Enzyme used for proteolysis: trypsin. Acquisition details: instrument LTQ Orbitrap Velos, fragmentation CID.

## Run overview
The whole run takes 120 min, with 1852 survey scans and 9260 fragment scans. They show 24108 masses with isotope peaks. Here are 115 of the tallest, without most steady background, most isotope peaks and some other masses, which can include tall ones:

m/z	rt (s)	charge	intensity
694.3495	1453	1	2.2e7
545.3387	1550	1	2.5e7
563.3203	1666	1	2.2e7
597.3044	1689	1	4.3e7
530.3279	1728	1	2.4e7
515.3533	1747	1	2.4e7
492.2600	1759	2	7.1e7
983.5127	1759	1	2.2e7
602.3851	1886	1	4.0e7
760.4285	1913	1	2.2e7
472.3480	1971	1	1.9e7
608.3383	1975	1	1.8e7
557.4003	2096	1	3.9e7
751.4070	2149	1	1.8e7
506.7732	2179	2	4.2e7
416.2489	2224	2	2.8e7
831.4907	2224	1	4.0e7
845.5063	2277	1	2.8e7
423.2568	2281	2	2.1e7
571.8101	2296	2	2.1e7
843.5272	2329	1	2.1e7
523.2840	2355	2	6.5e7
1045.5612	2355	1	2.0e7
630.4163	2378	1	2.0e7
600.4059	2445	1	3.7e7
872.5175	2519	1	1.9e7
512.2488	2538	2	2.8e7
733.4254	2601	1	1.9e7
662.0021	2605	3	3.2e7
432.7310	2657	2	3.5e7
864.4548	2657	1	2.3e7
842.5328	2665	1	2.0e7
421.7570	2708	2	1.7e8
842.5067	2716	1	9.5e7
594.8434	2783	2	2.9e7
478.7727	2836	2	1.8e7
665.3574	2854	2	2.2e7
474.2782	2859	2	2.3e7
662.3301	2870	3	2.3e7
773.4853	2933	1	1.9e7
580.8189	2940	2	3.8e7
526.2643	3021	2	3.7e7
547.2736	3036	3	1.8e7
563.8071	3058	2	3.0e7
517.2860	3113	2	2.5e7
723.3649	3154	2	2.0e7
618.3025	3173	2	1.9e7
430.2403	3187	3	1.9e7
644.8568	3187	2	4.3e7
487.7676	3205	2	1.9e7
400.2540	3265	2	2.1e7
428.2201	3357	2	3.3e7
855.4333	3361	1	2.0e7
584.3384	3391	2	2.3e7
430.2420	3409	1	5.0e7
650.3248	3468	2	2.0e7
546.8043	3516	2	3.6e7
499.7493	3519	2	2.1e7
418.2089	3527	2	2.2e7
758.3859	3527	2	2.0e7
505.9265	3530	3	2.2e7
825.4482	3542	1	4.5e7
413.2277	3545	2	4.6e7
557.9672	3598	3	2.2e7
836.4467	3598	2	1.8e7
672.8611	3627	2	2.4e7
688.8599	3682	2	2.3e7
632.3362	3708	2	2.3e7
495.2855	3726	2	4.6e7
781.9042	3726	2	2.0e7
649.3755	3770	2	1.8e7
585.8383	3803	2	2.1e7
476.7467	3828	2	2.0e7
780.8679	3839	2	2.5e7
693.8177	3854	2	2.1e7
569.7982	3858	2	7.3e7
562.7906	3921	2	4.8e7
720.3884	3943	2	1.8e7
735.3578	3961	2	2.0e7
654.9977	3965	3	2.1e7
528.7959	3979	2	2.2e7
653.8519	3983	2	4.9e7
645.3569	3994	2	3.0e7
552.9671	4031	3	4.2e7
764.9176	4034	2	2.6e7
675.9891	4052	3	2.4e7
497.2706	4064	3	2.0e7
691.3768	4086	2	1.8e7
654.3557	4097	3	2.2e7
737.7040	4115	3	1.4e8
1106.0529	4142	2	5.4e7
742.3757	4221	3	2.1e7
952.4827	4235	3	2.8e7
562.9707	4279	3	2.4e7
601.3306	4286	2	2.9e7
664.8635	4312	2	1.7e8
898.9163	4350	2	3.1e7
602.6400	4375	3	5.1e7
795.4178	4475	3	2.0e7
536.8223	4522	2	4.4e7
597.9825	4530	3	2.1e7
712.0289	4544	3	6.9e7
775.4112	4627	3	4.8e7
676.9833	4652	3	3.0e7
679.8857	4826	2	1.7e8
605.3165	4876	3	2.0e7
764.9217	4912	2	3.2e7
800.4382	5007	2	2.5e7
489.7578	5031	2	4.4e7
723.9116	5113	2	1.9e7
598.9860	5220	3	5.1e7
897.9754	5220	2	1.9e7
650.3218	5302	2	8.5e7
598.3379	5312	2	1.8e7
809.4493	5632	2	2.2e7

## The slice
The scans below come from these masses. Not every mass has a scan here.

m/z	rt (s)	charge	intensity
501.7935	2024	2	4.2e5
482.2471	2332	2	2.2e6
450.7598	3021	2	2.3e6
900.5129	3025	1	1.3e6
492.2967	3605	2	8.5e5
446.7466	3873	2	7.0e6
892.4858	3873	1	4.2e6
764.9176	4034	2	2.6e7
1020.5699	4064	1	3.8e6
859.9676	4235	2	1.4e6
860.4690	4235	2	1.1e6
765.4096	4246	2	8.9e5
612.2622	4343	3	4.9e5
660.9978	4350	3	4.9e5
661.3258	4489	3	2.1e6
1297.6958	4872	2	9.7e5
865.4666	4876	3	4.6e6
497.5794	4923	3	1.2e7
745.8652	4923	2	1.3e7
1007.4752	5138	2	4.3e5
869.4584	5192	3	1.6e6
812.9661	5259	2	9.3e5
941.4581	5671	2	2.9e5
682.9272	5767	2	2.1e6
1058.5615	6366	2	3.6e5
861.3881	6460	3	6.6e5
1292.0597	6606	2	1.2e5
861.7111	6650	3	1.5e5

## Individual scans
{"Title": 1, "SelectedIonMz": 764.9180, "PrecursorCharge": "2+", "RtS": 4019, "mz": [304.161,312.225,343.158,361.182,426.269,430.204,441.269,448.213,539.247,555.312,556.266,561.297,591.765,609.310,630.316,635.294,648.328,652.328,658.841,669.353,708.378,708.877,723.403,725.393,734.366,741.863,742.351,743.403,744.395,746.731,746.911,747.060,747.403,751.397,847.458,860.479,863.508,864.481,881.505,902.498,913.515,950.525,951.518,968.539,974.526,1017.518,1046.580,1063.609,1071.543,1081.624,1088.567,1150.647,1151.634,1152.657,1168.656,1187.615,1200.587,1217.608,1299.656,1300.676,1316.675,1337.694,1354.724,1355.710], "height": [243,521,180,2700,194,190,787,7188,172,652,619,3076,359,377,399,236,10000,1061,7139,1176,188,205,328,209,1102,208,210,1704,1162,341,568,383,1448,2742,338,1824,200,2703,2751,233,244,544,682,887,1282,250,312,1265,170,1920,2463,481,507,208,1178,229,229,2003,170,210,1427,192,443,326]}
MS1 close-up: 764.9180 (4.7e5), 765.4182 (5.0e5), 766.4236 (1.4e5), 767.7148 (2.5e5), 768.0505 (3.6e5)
Suggested sequence: LVVENNVLSLSGER, probability 0.99
Annotation: y2 at 304.161, y3 at 361.182, y4 at 448.213, y5 at 561.297, y6 at 648.328, y8 at 860.479, y9 at 974.526, y10 at 1088.567, y11 at 1217.608, y11++ at 609.310, y12 at 1316.675, y12++ at 658.841, y13++ at 708.378, b3 at 312.225, b4 at 441.269, b5 at 555.312, b6 at 669.353, b8 at 881.505, b9 at 968.539, b10 at 1081.624, b11 at 1168.656, b13 at 1354.724, y4-H2O at 430.204, y6-H2O at 630.316, y7-H2O at 743.403, y10-NH3 at 1071.543, y11-NH3 at 1200.587, y12-NH3 at 1299.656, b6-NH3 at 652.328, b7-NH3 at 751.397, b8-NH3 at 864.481, b9-H2O at 950.525, b9-NH3 at 951.518, b10-H2O at 1063.609, b11-H2O at 1150.647, b11-NH3 at 1151.634, b13-NH3 at 1337.694, internal VEN at 343.158, y13++ M+1 at 708.877

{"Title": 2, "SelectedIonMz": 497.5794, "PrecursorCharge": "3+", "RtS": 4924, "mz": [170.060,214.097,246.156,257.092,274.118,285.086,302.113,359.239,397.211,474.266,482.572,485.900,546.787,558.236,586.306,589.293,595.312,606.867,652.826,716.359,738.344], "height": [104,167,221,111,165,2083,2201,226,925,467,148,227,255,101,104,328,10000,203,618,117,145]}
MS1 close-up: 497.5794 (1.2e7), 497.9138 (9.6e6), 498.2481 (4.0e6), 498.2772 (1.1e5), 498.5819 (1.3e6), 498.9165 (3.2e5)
Suggested sequence: WDPVKEFDDLAR, probability 0.99
Annotation: y2 at 246.156, y3 at 359.239, y4 at 474.266, y5 at 589.293, y9++ at 546.787, y10++ at 595.312, y10+++ at 397.211, y11++ at 652.826, b2 at 302.113, y10-H2O++ at 586.306, b6-NH3 at 738.344, b9-NH3++ at 558.236, a2 at 274.118, internal PVKEFD at 716.359

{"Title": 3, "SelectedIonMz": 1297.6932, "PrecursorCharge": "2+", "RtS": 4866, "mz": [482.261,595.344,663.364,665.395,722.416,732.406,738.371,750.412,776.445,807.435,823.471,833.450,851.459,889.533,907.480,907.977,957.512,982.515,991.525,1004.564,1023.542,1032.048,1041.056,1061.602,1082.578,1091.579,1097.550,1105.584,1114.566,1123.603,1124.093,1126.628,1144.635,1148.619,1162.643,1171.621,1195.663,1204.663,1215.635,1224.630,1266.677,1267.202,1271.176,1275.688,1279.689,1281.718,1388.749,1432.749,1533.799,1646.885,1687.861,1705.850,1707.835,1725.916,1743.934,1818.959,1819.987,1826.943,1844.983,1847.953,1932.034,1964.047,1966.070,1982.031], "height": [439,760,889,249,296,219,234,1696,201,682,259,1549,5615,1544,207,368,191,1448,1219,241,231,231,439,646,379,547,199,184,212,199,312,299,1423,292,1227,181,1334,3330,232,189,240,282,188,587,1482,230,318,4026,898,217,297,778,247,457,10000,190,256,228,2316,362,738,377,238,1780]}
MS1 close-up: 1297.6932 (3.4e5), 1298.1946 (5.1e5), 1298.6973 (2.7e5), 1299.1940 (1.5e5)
Suggested sequence: ADIITVHTPLTPETTN(+0.98)LISSASIAK, probability 0.99
Annotation: y7 at 663.364, y8 at 776.445, y9 at 889.533, y10 at 1004.564, y14 at 1432.749, y15 at 1533.799, y16 at 1646.885, y17 at 1743.934, y18 at 1844.983, y19 at 1982.031, y19++ at 991.525, y20++ at 1041.056, y21++ at 1091.579, y23++ at 1204.663, b7 at 750.412, b8 at 851.459, b10 at 1061.602, b11 at 1162.643, b13 at 1388.749, b16 at 1705.850, b17 at 1818.959, b18 at 1932.034, b24++ at 1224.630, y17-H2O at 1725.916, y19-H2O at 1964.047, y19-H2O++ at 982.515, y20-H2O++ at 1032.048, y21-H2O++ at 1082.578, y23-H2O++ at 1195.663, b6-H2O at 595.344, b7-H2O at 732.406, b8-H2O at 833.450, b11-H2O at 1144.635, b16-H2O at 1687.861, b18-H2O++ at 957.512, b24-H2O++ at 1215.635, a7 at 722.416

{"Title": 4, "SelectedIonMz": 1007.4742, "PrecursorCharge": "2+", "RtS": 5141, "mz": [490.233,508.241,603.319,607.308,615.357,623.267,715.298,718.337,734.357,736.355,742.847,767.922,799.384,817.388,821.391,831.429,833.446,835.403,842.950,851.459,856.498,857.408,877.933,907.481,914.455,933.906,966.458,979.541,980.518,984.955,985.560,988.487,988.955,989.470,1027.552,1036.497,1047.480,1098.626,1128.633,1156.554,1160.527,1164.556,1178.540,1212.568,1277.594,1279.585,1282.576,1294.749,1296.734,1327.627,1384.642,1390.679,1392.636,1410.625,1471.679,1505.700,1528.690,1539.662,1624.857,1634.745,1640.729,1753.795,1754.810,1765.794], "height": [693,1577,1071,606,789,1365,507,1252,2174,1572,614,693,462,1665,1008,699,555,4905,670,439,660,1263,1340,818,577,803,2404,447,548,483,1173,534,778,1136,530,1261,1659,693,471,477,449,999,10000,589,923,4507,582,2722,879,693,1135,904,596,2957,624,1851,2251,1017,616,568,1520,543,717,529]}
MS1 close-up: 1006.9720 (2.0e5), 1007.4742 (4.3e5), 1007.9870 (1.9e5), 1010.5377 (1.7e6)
Suggested sequence: KMLTEMTPDMVIDEMTK as its M+1 isotope, probability 0.99
Annotation: y4 at 508.241, y5 at 623.267, y6 at 736.355, y8 at 966.458, y11 at 1279.585, y12 at 1410.625, y13 at 1539.662, y14 at 1640.729, y15 at 1753.795, b5 at 603.319, b6 at 734.357, b7 at 835.403, b9 at 1047.480, b10 at 1178.540, b11 at 1277.594, b12 at 1390.679, b13 at 1505.700, b14 at 1634.745, b15 at 1765.794, b16++ at 933.906, y4-H2O at 490.233, y6-H2O at 718.337, y12-H2O at 1392.636, b7-H2O at 817.388, b8-H2O at 914.455, b10-H2O at 1160.527, y15 M+1 at 1754.810

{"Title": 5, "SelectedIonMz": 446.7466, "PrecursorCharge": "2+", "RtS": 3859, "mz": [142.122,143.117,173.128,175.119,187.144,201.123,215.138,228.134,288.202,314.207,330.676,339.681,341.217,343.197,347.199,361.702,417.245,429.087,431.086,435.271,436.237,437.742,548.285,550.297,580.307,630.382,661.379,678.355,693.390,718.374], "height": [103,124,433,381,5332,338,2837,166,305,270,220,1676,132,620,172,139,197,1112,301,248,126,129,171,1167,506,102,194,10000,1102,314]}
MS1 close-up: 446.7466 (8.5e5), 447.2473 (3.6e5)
Suggested sequence: TIQDFLR, probability 0.98
Annotation: y1 at 175.119, y2 at 288.202, y3 at 435.271, y4 at 550.297, y5 at 678.355, y5++ at 339.681, b2 at 215.138, b3 at 343.197, b6 at 718.374, y5-H2O++ at 330.676, a2 at 187.144, parent-H2O++ at 437.742

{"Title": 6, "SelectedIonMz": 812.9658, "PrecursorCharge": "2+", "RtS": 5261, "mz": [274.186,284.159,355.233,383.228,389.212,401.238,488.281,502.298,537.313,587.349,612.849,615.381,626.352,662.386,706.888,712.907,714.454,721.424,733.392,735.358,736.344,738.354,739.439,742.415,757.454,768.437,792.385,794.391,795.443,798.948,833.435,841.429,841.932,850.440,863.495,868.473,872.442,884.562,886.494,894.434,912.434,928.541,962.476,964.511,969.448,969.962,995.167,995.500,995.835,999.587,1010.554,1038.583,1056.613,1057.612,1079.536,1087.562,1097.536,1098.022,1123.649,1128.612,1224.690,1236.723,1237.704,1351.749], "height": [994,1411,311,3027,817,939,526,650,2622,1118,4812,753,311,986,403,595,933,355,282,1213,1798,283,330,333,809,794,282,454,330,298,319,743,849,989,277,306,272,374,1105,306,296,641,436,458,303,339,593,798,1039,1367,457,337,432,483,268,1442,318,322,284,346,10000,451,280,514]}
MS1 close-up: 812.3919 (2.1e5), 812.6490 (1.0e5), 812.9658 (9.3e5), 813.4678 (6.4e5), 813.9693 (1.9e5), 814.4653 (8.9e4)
Suggested sequence: IVENGLADVVILDVR, probability 0.99
Annotation: y2 at 274.186, y3 at 389.212, y4 at 502.298, y5 at 615.381, y6 at 714.454, y8 at 928.541, y9 at 999.587, y13++ at 706.888, b6 at 626.352, b10 at 1010.554, b11 at 1123.649, b12 at 1236.723, b13 at 1351.749, b8-H2O at 794.391

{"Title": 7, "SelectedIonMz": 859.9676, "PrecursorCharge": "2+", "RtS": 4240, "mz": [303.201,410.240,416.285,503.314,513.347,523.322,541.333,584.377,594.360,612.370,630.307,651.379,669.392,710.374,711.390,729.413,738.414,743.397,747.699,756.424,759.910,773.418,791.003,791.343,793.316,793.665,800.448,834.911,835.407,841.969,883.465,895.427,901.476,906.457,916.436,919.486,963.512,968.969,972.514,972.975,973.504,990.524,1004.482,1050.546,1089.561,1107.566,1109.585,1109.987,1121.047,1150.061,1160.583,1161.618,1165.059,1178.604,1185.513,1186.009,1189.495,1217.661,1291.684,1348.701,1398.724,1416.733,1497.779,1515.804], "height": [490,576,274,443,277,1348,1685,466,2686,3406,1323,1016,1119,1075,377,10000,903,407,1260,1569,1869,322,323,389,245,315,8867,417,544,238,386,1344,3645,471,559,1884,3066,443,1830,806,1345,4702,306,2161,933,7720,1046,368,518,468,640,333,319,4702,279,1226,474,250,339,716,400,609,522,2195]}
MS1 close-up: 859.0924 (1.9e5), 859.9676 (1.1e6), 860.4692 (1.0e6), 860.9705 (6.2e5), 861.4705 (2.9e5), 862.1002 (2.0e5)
Suggested sequence: TVVAGIAGSYAPESLVGK, probability 0.99
Annotation: y3 at 303.201, y4 at 416.285, y5 at 503.314, y7 at 729.413, y8 at 800.448, y9 at 963.512, y10 at 1050.546, y11 at 1107.566, y12 at 1178.604, y13 at 1291.684, y14 at 1348.701, y15++ at 710.374, y16++ at 759.910, b6 at 541.333, b7 at 612.370, b8 at 669.392, b9 at 756.424, b10 at 919.486, b11 at 990.524, b15 at 1416.733, b16 at 1515.804, y11-H2O at 1089.561, y12-H2O at 1160.583, b5-H2O at 410.240, b6-H2O at 523.322, b7-H2O at 594.360, b8-H2O at 651.379, b9-H2O at 738.414, b10-H2O at 901.476, b11-H2O at 972.514, b15-H2O at 1398.724, b16-H2O at 1497.779, a7 at 584.377

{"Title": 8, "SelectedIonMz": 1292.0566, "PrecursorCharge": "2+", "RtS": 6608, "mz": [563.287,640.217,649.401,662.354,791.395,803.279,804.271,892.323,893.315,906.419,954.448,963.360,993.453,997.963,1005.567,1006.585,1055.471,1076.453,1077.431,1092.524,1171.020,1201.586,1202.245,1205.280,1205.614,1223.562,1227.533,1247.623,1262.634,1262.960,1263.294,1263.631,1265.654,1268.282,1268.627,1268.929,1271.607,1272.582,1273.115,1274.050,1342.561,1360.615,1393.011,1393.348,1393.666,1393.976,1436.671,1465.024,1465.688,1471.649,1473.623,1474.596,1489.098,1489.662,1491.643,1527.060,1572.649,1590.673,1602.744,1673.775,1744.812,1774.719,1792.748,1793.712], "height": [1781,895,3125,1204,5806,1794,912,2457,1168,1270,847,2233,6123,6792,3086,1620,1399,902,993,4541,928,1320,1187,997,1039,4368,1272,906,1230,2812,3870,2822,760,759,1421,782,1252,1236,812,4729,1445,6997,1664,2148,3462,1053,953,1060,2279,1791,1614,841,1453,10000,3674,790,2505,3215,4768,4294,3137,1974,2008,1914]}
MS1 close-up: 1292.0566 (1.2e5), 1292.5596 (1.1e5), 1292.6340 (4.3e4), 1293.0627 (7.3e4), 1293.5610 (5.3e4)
Suggested sequence: ENTEDSYAAIEHMVSN(+0.98)EVAQ(+0.98)CLK, probability 0.99
Annotation: y5 at 563.287, y6 at 662.354, y7 at 791.395, y8 at 906.419, y9 at 993.453, y10 at 1092.524, y11 at 1223.562, y12 at 1360.615, y13 at 1489.662, y14 at 1602.744, y15 at 1673.775, y16 at 1744.812, y17++ at 954.448, y18++ at 997.963, y19++ at 1055.471, y22++ at 1227.533, b14 at 1590.673, b16 at 1792.748, y13-H2O at 1471.649, b8-H2O at 892.323, b8-NH3 at 893.315, b9-H2O at 963.360, b10-H2O at 1076.453, b10-NH3 at 1077.431, b12-H2O at 1342.561, b13-NH3 at 1474.596, b14-H2O at 1572.649, b16-H2O at 1774.719

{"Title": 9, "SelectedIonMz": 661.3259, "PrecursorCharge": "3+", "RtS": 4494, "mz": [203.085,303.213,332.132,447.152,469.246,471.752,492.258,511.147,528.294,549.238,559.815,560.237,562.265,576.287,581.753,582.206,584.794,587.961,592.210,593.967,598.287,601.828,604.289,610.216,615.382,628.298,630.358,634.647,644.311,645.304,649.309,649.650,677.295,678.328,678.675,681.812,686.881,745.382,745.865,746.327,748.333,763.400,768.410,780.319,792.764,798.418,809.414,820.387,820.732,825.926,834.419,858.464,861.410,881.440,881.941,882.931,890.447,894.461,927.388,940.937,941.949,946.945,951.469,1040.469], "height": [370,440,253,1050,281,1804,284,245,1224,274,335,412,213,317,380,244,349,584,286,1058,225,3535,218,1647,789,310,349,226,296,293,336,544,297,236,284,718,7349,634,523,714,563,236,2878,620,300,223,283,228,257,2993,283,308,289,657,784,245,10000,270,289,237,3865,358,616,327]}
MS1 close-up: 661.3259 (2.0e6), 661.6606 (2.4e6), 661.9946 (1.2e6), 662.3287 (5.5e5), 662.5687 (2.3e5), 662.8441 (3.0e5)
Suggested sequence: VCQ(+0.98)DYGLFIPEANIN(+0.98)KR, probability 0.70; VCQ(+0.98)DYGLFIPEAN(+0.98)INKR, probability 0.25
Annotation (first sequence): y2 at 303.213, y8++ at 471.752, y9++ at 528.294, y10++ at 601.828, y12++ at 686.881, y13++ at 768.410, y14++ at 825.926, y15++ at 890.447, y15+++ at 593.967, y16++ at 941.949, b2 at 203.085, b4 at 447.152, b5 at 610.216, b7 at 780.319, b8 at 927.388, b9 at 1040.469, y15-H2O++ at 881.440, y15-NH3++ at 881.941, b5-H2O at 592.210, internal CQ(+0.98)DY at 511.147

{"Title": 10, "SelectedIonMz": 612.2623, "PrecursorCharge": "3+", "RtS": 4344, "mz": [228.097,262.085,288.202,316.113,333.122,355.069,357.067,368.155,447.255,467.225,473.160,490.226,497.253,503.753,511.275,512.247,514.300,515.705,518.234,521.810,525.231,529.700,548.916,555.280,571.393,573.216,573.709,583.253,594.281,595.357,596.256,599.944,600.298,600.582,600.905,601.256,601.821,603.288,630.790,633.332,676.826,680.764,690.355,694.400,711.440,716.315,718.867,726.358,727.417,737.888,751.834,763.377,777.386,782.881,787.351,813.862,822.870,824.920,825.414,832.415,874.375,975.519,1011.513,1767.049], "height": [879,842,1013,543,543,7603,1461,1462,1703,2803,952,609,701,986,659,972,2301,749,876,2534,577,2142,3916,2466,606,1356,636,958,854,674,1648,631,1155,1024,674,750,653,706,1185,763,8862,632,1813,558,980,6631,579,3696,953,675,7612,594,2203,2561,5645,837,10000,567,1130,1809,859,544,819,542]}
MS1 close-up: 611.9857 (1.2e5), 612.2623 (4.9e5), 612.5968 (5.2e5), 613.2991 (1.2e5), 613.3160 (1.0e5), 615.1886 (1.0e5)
Suggested sequence: no confident match

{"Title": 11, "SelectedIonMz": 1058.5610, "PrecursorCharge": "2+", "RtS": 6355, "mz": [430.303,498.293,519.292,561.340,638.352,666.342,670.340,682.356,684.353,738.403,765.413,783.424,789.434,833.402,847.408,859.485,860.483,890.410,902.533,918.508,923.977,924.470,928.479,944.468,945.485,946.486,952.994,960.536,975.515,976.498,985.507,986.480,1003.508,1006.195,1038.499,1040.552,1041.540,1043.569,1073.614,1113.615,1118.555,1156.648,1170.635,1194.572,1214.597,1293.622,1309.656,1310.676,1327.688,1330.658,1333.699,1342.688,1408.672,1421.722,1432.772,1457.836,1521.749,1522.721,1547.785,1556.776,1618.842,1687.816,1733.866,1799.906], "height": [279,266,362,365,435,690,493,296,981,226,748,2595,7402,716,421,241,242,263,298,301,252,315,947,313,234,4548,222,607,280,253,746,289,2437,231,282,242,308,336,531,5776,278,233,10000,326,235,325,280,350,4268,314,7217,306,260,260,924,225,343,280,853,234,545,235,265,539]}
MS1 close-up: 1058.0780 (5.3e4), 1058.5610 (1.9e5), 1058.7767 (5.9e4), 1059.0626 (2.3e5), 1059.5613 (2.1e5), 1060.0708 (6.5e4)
Suggested sequence: VGILDADVYGPNIPMMLGIK, probability 0.99
Annotation: y4 at 430.303, y5 at 561.340, y7 at 789.434, y10 at 1113.615, y11 at 1170.635, y12 at 1333.699, y13 at 1432.772, y14 at 1547.785, y15 at 1618.842, y16 at 1733.866, y17++ at 923.977, b5 at 498.293, b7 at 684.353, b8 at 783.424, b9 at 946.486, b10 at 1003.508, b12 at 1214.597, b13 at 1327.688, b17 at 1799.906, b7-H2O at 666.342, b8-H2O at 765.413, b9-H2O at 928.479, b10-H2O at 985.507, b13-NH3 at 1310.676, a10 at 975.515, y17++ M+1 at 924.470

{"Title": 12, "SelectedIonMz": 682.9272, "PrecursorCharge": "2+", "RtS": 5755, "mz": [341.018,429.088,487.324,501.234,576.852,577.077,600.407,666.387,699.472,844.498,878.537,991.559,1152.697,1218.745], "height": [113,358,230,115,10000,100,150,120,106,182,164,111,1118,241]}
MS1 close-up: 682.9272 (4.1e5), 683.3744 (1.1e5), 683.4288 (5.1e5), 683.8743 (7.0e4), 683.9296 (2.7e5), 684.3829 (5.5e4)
Suggested sequence: LVPDQLVLNLIK, probability 0.90
Annotation: y4 at 487.324, y5 at 600.407, y6 at 699.472, y10 at 1152.697, y10++ at 576.852, b6 at 666.387, b8 at 878.537, b11 at 1218.745

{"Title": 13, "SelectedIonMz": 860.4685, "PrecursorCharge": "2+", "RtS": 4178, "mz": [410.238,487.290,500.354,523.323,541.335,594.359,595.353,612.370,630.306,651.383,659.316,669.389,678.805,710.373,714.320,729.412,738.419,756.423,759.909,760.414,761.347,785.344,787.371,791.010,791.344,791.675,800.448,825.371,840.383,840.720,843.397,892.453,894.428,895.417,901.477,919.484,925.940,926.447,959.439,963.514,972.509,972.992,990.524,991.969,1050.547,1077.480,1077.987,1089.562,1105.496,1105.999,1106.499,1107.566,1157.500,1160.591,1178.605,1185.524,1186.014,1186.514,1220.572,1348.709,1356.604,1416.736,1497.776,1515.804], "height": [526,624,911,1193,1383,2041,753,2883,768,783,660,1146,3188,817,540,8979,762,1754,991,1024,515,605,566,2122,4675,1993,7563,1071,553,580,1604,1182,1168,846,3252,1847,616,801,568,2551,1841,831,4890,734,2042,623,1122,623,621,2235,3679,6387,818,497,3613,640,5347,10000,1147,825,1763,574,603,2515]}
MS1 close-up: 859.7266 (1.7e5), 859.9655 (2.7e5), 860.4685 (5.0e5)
Suggested sequence: TVVAGIAGSYAPESLVGK as its M+1 isotope, probability 0.99
Annotation: y7 at 729.412, y8 at 800.448, y9 at 963.514, y10 at 1050.547, y11 at 1107.566, y12 at 1178.605, y14 at 1348.709, y15++ at 710.373, y16++ at 759.909, b6 at 541.335, b7 at 612.370, b8 at 669.389, b9 at 756.423, b10 at 919.484, b11 at 990.524, b15 at 1416.736, b16 at 1515.804, y11-H2O at 1089.562, y12-H2O at 1160.591, b5-H2O at 410.238, b6-H2O at 523.323, b7-H2O at 594.359, b8-H2O at 651.383, b9-H2O at 738.419, b10-H2O at 901.477, b11-H2O at 972.509, y16++ M+1 at 760.414

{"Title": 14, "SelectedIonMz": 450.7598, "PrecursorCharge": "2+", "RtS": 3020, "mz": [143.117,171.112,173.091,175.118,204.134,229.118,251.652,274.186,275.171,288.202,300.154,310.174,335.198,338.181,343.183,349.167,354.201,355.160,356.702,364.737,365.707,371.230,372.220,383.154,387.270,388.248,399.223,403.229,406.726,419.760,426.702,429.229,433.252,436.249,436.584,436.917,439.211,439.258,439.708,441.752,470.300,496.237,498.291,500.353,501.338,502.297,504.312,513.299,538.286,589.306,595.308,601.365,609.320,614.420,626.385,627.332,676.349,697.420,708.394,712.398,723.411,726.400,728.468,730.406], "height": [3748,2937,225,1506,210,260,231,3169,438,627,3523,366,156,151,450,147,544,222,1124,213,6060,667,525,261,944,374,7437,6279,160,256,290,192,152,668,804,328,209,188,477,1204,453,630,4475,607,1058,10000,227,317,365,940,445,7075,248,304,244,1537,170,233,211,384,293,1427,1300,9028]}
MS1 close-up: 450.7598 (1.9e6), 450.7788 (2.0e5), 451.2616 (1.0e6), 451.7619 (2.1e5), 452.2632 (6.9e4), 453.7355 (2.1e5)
Suggested sequence: GIEVVEVR, probability 0.99
Annotation: y1 at 175.118, y2 at 274.186, y3 at 403.229, y4 at 502.297, y4++ at 251.652, y5 at 601.365, y6 at 730.406, y6++ at 365.707, b2 at 171.112, b3 at 300.154, b4 at 399.223, b5 at 498.291, b6 at 627.332, b7 at 726.400, y6-H2O at 712.398, y6-H2O++ at 356.702, b6-H2O at 609.320, b7-H2O at 708.394, a2 at 143.117, a4 at 371.230, parent-H2O++ at 441.752, internal EV at 229.118

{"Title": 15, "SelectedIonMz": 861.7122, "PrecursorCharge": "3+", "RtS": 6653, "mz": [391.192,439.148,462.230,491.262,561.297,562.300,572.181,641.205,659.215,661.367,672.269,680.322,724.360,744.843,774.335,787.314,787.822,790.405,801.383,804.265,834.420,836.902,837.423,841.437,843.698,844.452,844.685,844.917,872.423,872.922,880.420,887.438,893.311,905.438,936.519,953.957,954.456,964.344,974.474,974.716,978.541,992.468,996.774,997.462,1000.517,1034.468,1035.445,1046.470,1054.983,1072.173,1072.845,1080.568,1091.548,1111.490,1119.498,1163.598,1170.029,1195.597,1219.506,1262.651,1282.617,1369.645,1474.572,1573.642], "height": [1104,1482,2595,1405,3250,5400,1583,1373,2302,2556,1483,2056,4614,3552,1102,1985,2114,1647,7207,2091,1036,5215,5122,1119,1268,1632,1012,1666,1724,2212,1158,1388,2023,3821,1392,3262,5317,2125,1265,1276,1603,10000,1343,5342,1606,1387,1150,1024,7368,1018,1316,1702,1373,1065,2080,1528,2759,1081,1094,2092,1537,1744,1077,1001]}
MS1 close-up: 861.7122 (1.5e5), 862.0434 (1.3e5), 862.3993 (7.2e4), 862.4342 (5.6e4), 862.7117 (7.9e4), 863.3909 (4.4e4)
Suggested sequence: EN(+0.98)TEDSYAAIEHMVSN(+0.98)EVAQCLK, probability 0.95
Annotation: y4 at 491.262, y5 at 562.300, y6 at 661.367, y7 at 790.405, y8 at 905.438, y9 at 992.468, y10 at 1091.548, y12++ at 680.322, y13++ at 744.843, y14++ at 801.383, y15++ at 836.902, y16++ at 872.423, y17++ at 953.957, y18++ at 997.462, y19++ at 1054.983, y20++ at 1119.498, y21++ at 1170.029, y19-NH3++ at 1046.470, b5-H2O at 572.181, b6-H2O at 659.215, b8-H2O at 893.311, b9-H2O at 964.344, b12-H2O++ at 672.269, b13-H2O at 1474.572, b14-H2O at 1573.642, b14-NH3++ at 787.822, y16++ M+1 at 872.922, y17++ M+1 at 954.456

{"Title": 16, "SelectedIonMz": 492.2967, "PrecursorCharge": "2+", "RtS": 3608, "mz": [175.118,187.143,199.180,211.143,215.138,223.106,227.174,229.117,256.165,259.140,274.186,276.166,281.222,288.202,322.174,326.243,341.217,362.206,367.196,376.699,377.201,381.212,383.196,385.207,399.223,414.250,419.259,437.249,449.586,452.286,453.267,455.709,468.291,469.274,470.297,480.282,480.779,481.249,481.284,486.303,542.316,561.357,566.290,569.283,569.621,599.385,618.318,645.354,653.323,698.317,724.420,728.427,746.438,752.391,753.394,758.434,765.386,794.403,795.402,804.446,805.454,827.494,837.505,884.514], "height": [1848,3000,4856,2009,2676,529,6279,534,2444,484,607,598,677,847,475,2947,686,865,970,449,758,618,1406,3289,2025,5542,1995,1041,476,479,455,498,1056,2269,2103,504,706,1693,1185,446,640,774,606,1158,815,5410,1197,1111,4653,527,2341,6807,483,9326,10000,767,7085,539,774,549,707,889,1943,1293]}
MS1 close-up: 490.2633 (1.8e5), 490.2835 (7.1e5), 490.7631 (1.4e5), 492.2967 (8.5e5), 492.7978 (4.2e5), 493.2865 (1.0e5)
Suggested sequence: VGVELPITR, probability 0.99
Annotation: y1 at 175.118, y2 at 276.166, y4 at 486.303, y5 at 599.385, y6 at 728.427, y7 at 827.494, y7++ at 414.250, y8 at 884.514, b3 at 256.165, b4 at 385.207, y2-NH3 at 259.140, y4-H2O at 468.291, y4-NH3 at 469.274, b4-H2O at 367.196, b5-H2O at 480.282, internal GVEL at 399.223, internal ELPI at 453.267

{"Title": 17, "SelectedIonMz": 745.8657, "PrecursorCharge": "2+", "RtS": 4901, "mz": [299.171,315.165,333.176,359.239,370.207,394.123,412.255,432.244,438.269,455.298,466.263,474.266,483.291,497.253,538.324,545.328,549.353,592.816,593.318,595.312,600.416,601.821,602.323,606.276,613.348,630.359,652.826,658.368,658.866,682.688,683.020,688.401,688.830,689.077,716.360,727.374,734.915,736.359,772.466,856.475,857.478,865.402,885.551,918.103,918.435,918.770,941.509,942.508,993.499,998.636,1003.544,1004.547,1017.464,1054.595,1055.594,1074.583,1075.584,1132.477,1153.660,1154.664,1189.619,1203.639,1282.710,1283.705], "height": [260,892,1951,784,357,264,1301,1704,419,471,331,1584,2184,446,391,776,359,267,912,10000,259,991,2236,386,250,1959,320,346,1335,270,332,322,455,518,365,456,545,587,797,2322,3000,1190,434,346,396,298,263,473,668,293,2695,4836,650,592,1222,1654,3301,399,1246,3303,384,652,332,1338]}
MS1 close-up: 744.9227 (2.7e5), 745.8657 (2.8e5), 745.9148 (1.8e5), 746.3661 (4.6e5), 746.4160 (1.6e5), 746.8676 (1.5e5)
Same neutral mass as scan 2, at another charge and at about the same time. Recurring here: scan 2's y3, y4, y10++ and y11++.
Suggested sequence: WDPVKEFDDLAR, probability 0.99
Annotation: y3 at 359.239, y4 at 474.266, y6 at 736.359, y7 at 865.402, y8 at 993.499, y8++ at 497.253, y10 at 1189.619, y10++ at 595.312, y11++ at 652.826, b8 at 1017.464, internal PVKEFD at 716.360

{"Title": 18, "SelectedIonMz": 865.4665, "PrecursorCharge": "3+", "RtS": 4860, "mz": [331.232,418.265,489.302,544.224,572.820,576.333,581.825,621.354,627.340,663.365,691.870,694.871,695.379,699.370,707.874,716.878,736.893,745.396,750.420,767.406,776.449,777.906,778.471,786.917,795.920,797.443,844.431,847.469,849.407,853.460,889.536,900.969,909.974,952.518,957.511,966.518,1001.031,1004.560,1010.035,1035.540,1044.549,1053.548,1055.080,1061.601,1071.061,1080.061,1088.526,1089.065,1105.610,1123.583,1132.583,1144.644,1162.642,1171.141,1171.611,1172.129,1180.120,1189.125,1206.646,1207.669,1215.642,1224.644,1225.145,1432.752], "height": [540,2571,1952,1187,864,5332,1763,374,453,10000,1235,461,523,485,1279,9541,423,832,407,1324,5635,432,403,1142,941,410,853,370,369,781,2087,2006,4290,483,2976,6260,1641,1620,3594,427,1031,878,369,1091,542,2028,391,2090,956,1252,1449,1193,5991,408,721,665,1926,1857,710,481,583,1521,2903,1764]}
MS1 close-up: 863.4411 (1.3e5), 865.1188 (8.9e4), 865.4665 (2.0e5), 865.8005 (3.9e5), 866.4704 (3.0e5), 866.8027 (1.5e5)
Same neutral mass as scan 3, at another charge and at about the same time. Recurring here: scan 3's b10, b11, b24++, y7, y8, y9, y10 and y14.
Suggested sequence: ADIITVHTPLTPETTN(+0.98)LISSASIAK, probability 0.99
Annotation: y3 at 331.232, y4 at 418.265, y5 at 489.302, y6 at 576.333, y7 at 663.365, y8 at 776.449, y9 at 889.536, y10 at 1004.560, y11 at 1105.610, y12 at 1206.646, y14 at 1432.752, y14++ at 716.878, y15++ at 767.406, b10 at 1061.601, b11 at 1162.642, b11++ at 581.825, b13++ at 694.871, b14++ at 745.396, b15++ at 795.920, b17++ at 909.974, b18++ at 966.518, b19++ at 1010.035, b20++ at 1053.548, b21++ at 1089.065, b22++ at 1132.583, b23++ at 1189.125, b24++ at 1224.644, y14-H2O++ at 707.874, b11-H2O++ at 572.820, b15-H2O++ at 786.917, b16-H2O++ at 844.431, b17-H2O++ at 900.969, b18-H2O++ at 957.511, b19-H2O++ at 1001.031, b20-H2O++ at 1044.549, b21-H2O++ at 1080.061, b22-H2O++ at 1123.583, b23-H2O++ at 1180.120, b24-H2O++ at 1215.642, internal PETTN(+0.98) at 544.224, b13++ M+1 at 695.379, b24++ M+1 at 1225.145

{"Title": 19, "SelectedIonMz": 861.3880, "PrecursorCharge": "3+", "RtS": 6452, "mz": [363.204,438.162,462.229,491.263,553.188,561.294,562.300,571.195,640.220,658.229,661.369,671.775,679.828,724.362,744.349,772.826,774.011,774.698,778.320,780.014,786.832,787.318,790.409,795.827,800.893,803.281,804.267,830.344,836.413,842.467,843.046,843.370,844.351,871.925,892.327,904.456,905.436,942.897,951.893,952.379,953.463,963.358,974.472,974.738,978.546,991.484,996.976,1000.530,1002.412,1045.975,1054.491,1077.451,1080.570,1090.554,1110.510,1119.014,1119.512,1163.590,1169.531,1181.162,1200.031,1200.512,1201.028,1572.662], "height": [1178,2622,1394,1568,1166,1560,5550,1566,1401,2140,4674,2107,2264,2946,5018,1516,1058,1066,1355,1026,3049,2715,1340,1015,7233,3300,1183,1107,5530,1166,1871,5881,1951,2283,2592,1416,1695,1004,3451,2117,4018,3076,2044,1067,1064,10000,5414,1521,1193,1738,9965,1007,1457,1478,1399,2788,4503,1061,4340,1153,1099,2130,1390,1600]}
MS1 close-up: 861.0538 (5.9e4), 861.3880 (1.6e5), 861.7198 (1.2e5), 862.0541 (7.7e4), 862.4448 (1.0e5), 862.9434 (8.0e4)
Suggested sequence: ENTEDSYAAIEHMVSNEVAQCLK as its M+1 isotope, probability 0.99
Annotation: y3 at 363.204, y4 at 491.263, y5 at 562.300, y6 at 661.369, y7 at 790.409, y8 at 904.456, y9 at 991.484, y10 at 1090.554, y12++ at 679.828, y13++ at 744.349, y14++ at 800.893, y15++ at 836.413, y16++ at 871.925, y17++ at 953.463, y18++ at 996.976, y19++ at 1054.491, y20++ at 1119.014, y21++ at 1169.531, y19-NH3++ at 1045.975, b5-H2O at 571.195, b6-H2O at 658.229, b8-H2O at 892.327, b9-H2O at 963.358, b12-H2O++ at 671.775, b14-H2O at 1572.662, b14-H2O++ at 786.832, b14-NH3++ at 787.318, b15-H2O++ at 830.344, b17-H2O++ at 951.893, b17-NH3++ at 952.379, y20++ M+1 at 1119.512

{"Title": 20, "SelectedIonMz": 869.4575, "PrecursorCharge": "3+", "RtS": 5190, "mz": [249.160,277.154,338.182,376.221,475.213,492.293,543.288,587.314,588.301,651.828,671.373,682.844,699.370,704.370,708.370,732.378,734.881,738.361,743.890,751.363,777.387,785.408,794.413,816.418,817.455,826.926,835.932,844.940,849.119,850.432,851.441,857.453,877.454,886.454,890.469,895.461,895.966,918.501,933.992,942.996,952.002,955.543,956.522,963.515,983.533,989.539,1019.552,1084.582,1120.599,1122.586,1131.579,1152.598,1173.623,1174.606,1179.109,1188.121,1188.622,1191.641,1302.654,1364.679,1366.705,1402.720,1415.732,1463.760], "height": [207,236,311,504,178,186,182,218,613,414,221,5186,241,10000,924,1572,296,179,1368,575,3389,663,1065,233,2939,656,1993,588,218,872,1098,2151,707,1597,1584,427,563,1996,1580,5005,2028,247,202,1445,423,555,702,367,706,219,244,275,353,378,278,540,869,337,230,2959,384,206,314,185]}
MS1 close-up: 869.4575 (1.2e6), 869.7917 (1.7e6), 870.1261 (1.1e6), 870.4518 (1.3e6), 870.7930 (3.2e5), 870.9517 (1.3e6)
Suggested sequence: TAATSEALAKETGAIATTTLPDFIGR, probability 0.90
Annotation: y4 at 492.293, y6 at 704.370, y7 at 817.455, y8 at 918.501, y9 at 1019.552, y10 at 1120.599, y11 at 1191.641, b9 at 816.418, b12 at 1174.606, b14 at 1302.654, b14++ at 651.828, b15 at 1415.732, b15++ at 708.370, b16++ at 743.890, b17++ at 794.413, b18++ at 844.940, b19++ at 895.461, b20++ at 952.002, b23++ at 1131.579, b24++ at 1188.121, y11-H2O at 1173.623, y11-H2O++ at 587.314, b15-H2O++ at 699.370, b16-H2O++ at 734.881, b17-H2O++ at 785.408, b18-H2O++ at 835.932, b19-H2O++ at 886.454, b20-H2O++ at 942.996, b24-H2O++ at 1179.109, b19++ M+1 at 895.966, b24++ M+1 at 1188.622

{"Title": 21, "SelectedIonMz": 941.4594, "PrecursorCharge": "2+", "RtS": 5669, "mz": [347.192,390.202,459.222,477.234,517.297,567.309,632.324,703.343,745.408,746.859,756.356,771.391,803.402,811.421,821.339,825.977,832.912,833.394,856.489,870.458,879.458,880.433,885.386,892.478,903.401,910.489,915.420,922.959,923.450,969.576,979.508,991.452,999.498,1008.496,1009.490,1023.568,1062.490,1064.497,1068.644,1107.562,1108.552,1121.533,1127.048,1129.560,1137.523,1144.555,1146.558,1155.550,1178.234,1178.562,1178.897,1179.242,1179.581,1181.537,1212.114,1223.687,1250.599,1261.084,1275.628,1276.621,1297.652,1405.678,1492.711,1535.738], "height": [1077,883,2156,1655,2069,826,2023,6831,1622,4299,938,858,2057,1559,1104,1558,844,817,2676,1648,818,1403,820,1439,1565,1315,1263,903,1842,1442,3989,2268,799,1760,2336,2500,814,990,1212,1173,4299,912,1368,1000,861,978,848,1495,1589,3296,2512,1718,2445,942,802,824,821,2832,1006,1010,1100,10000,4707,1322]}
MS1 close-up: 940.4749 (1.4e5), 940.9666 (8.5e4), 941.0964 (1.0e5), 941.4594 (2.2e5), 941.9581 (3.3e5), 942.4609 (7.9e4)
Suggested sequence: EFISPEAQ(+0.98)SFLDGLAEK, probability 0.99
Annotation: y3 at 347.192, y5 at 517.297, y6 at 632.324, y7 at 745.408, y8 at 892.478, y9 at 979.508, y10 at 1108.552, y11 at 1179.581, y13 at 1405.678, y14 at 1492.711, y14++ at 746.859, y15++ at 803.402, b3 at 390.202, b4 at 477.234, b8 at 903.401, b11 at 1250.599, b14 at 1535.738, b4-H2O at 459.222, b7-H2O at 756.356, b8-H2O at 885.386

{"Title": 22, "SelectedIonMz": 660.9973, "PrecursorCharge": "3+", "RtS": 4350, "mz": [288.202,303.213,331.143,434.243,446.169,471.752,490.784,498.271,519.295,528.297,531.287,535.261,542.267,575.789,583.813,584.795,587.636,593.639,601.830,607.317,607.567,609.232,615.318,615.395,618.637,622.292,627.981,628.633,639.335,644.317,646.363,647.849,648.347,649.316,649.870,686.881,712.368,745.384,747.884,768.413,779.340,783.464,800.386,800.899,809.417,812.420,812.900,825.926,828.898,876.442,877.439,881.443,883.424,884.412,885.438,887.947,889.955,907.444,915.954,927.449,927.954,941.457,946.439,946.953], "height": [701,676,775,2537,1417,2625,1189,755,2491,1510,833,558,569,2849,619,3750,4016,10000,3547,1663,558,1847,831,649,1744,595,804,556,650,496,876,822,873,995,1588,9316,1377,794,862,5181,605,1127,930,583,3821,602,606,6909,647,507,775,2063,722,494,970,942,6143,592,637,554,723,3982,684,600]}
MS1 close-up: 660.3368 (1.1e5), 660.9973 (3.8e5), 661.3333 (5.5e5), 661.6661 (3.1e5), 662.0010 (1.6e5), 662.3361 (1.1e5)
Suggested sequence: VCQDYGLFIPEANIN(+0.98)KR, probability 0.55; VCQDYGLFIPEAN(+0.98)INKR, probability 0.40
Annotation (first sequence): y2 at 303.213, y8++ at 471.752, y9++ at 528.297, y10++ at 601.830, y12++ at 686.881, y13++ at 768.413, y14++ at 825.926, y15++ at 889.955, y15+++ at 593.639, y16++ at 941.457, b3 at 331.143, b4 at 446.169, b5 at 609.232, b7 at 779.340, y9-H2O++ at 519.295, y15-NH3++ at 881.443

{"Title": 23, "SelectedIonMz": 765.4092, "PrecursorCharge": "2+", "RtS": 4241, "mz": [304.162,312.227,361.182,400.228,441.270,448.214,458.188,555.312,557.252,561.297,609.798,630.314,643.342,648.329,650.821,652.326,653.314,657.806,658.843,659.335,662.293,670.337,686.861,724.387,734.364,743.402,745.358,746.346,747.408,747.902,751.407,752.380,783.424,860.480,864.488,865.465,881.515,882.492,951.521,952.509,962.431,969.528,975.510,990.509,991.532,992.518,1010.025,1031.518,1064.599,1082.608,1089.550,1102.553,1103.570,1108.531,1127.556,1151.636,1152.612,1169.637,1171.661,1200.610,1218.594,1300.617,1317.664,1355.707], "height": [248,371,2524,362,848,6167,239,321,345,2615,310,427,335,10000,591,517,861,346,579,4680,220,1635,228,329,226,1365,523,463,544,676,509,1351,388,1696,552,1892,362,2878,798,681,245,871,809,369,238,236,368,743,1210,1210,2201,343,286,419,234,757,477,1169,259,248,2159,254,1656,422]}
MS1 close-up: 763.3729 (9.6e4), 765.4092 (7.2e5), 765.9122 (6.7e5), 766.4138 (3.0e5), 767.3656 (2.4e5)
Compared with scan 1, this peptide measures about 0.98 Da heavier. Recurring here: scan 1's b4, b5, y2, y3, y4, y5, y6 and y8. Shifted by that mass: that scan's b6 to 670.337, b8 to 882.492, b9 to 969.528, b10 to 1082.608, b11 to 1169.637.
Suggested sequence: LVVENN(+0.98)VLSLSGER, probability 0.98
Annotation: y2 at 304.162, y3 at 361.182, y4 at 448.214, y5 at 561.297, y6 at 648.329, y8 at 860.480, y9 at 975.510, y10 at 1089.550, y11 at 1218.594, y11++ at 609.798, y12 at 1317.664, y12++ at 659.335, b3 at 312.227, b4 at 441.270, b5 at 555.312, b6 at 670.337, b8 at 882.492, b9 at 969.528, b10 at 1082.608, b11 at 1169.637, b13 at 1355.707, y6-H2O at 630.314, y7-H2O at 743.402, y12-NH3++ at 650.821, b6-H2O at 652.326, b6-NH3 at 653.314, b7-NH3 at 752.380, b8-H2O at 864.488, b8-NH3 at 865.465, b9-H2O at 951.521, b10-H2O at 1064.599, b11-H2O at 1151.636, b11-NH3 at 1152.612, internal VENN(+0.98) at 458.188

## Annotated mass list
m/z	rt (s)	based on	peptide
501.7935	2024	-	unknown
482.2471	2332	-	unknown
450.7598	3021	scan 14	GIEVVEVR
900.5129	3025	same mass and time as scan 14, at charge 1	GIEVVEVR
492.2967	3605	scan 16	VGVELPITR
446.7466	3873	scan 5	TIQDFLR
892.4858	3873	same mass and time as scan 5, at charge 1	TIQDFLR
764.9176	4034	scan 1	LVVENNVLSLSGER
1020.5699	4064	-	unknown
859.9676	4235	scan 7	TVVAGIAGSYAPESLVGK
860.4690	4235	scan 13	TVVAGIAGSYAPESLVGK as its M+1 isotope
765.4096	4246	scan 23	LVVENN(+0.98)VLSLSGER
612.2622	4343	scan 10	unknown
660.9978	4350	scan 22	VCQDYGLFIPEANIN(+0.98)KR (site uncertain)
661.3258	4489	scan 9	VCQ(+0.98)DYGLFIPEANIN(+0.98)KR (site uncertain)
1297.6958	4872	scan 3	ADIITVHTPLTPETTN(+0.98)LISSASIAK
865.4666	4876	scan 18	ADIITVHTPLTPETTN(+0.98)LISSASIAK
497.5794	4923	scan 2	WDPVKEFDDLAR
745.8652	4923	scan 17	WDPVKEFDDLAR
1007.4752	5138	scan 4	KMLTEMTPDMVIDEMTK as its M+1 isotope
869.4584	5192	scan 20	TAATSEALAKETGAIATTTLPDFIGR
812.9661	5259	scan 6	IVENGLADVVILDVR
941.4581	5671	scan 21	EFISPEAQ(+0.98)SFLDGLAEK
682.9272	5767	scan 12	LVPDQLVLNLIK
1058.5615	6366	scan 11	VGILDADVYGPNIPMMLGIK
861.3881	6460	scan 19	ENTEDSYAAIEHMVSNEVAQCLK as its M+1 isotope
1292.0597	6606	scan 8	ENTEDSYAAIEHMVSN(+0.98)EVAQ(+0.98)CLK
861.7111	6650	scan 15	EN(+0.98)TEDSYAAIEHMVSN(+0.98)EVAQCLK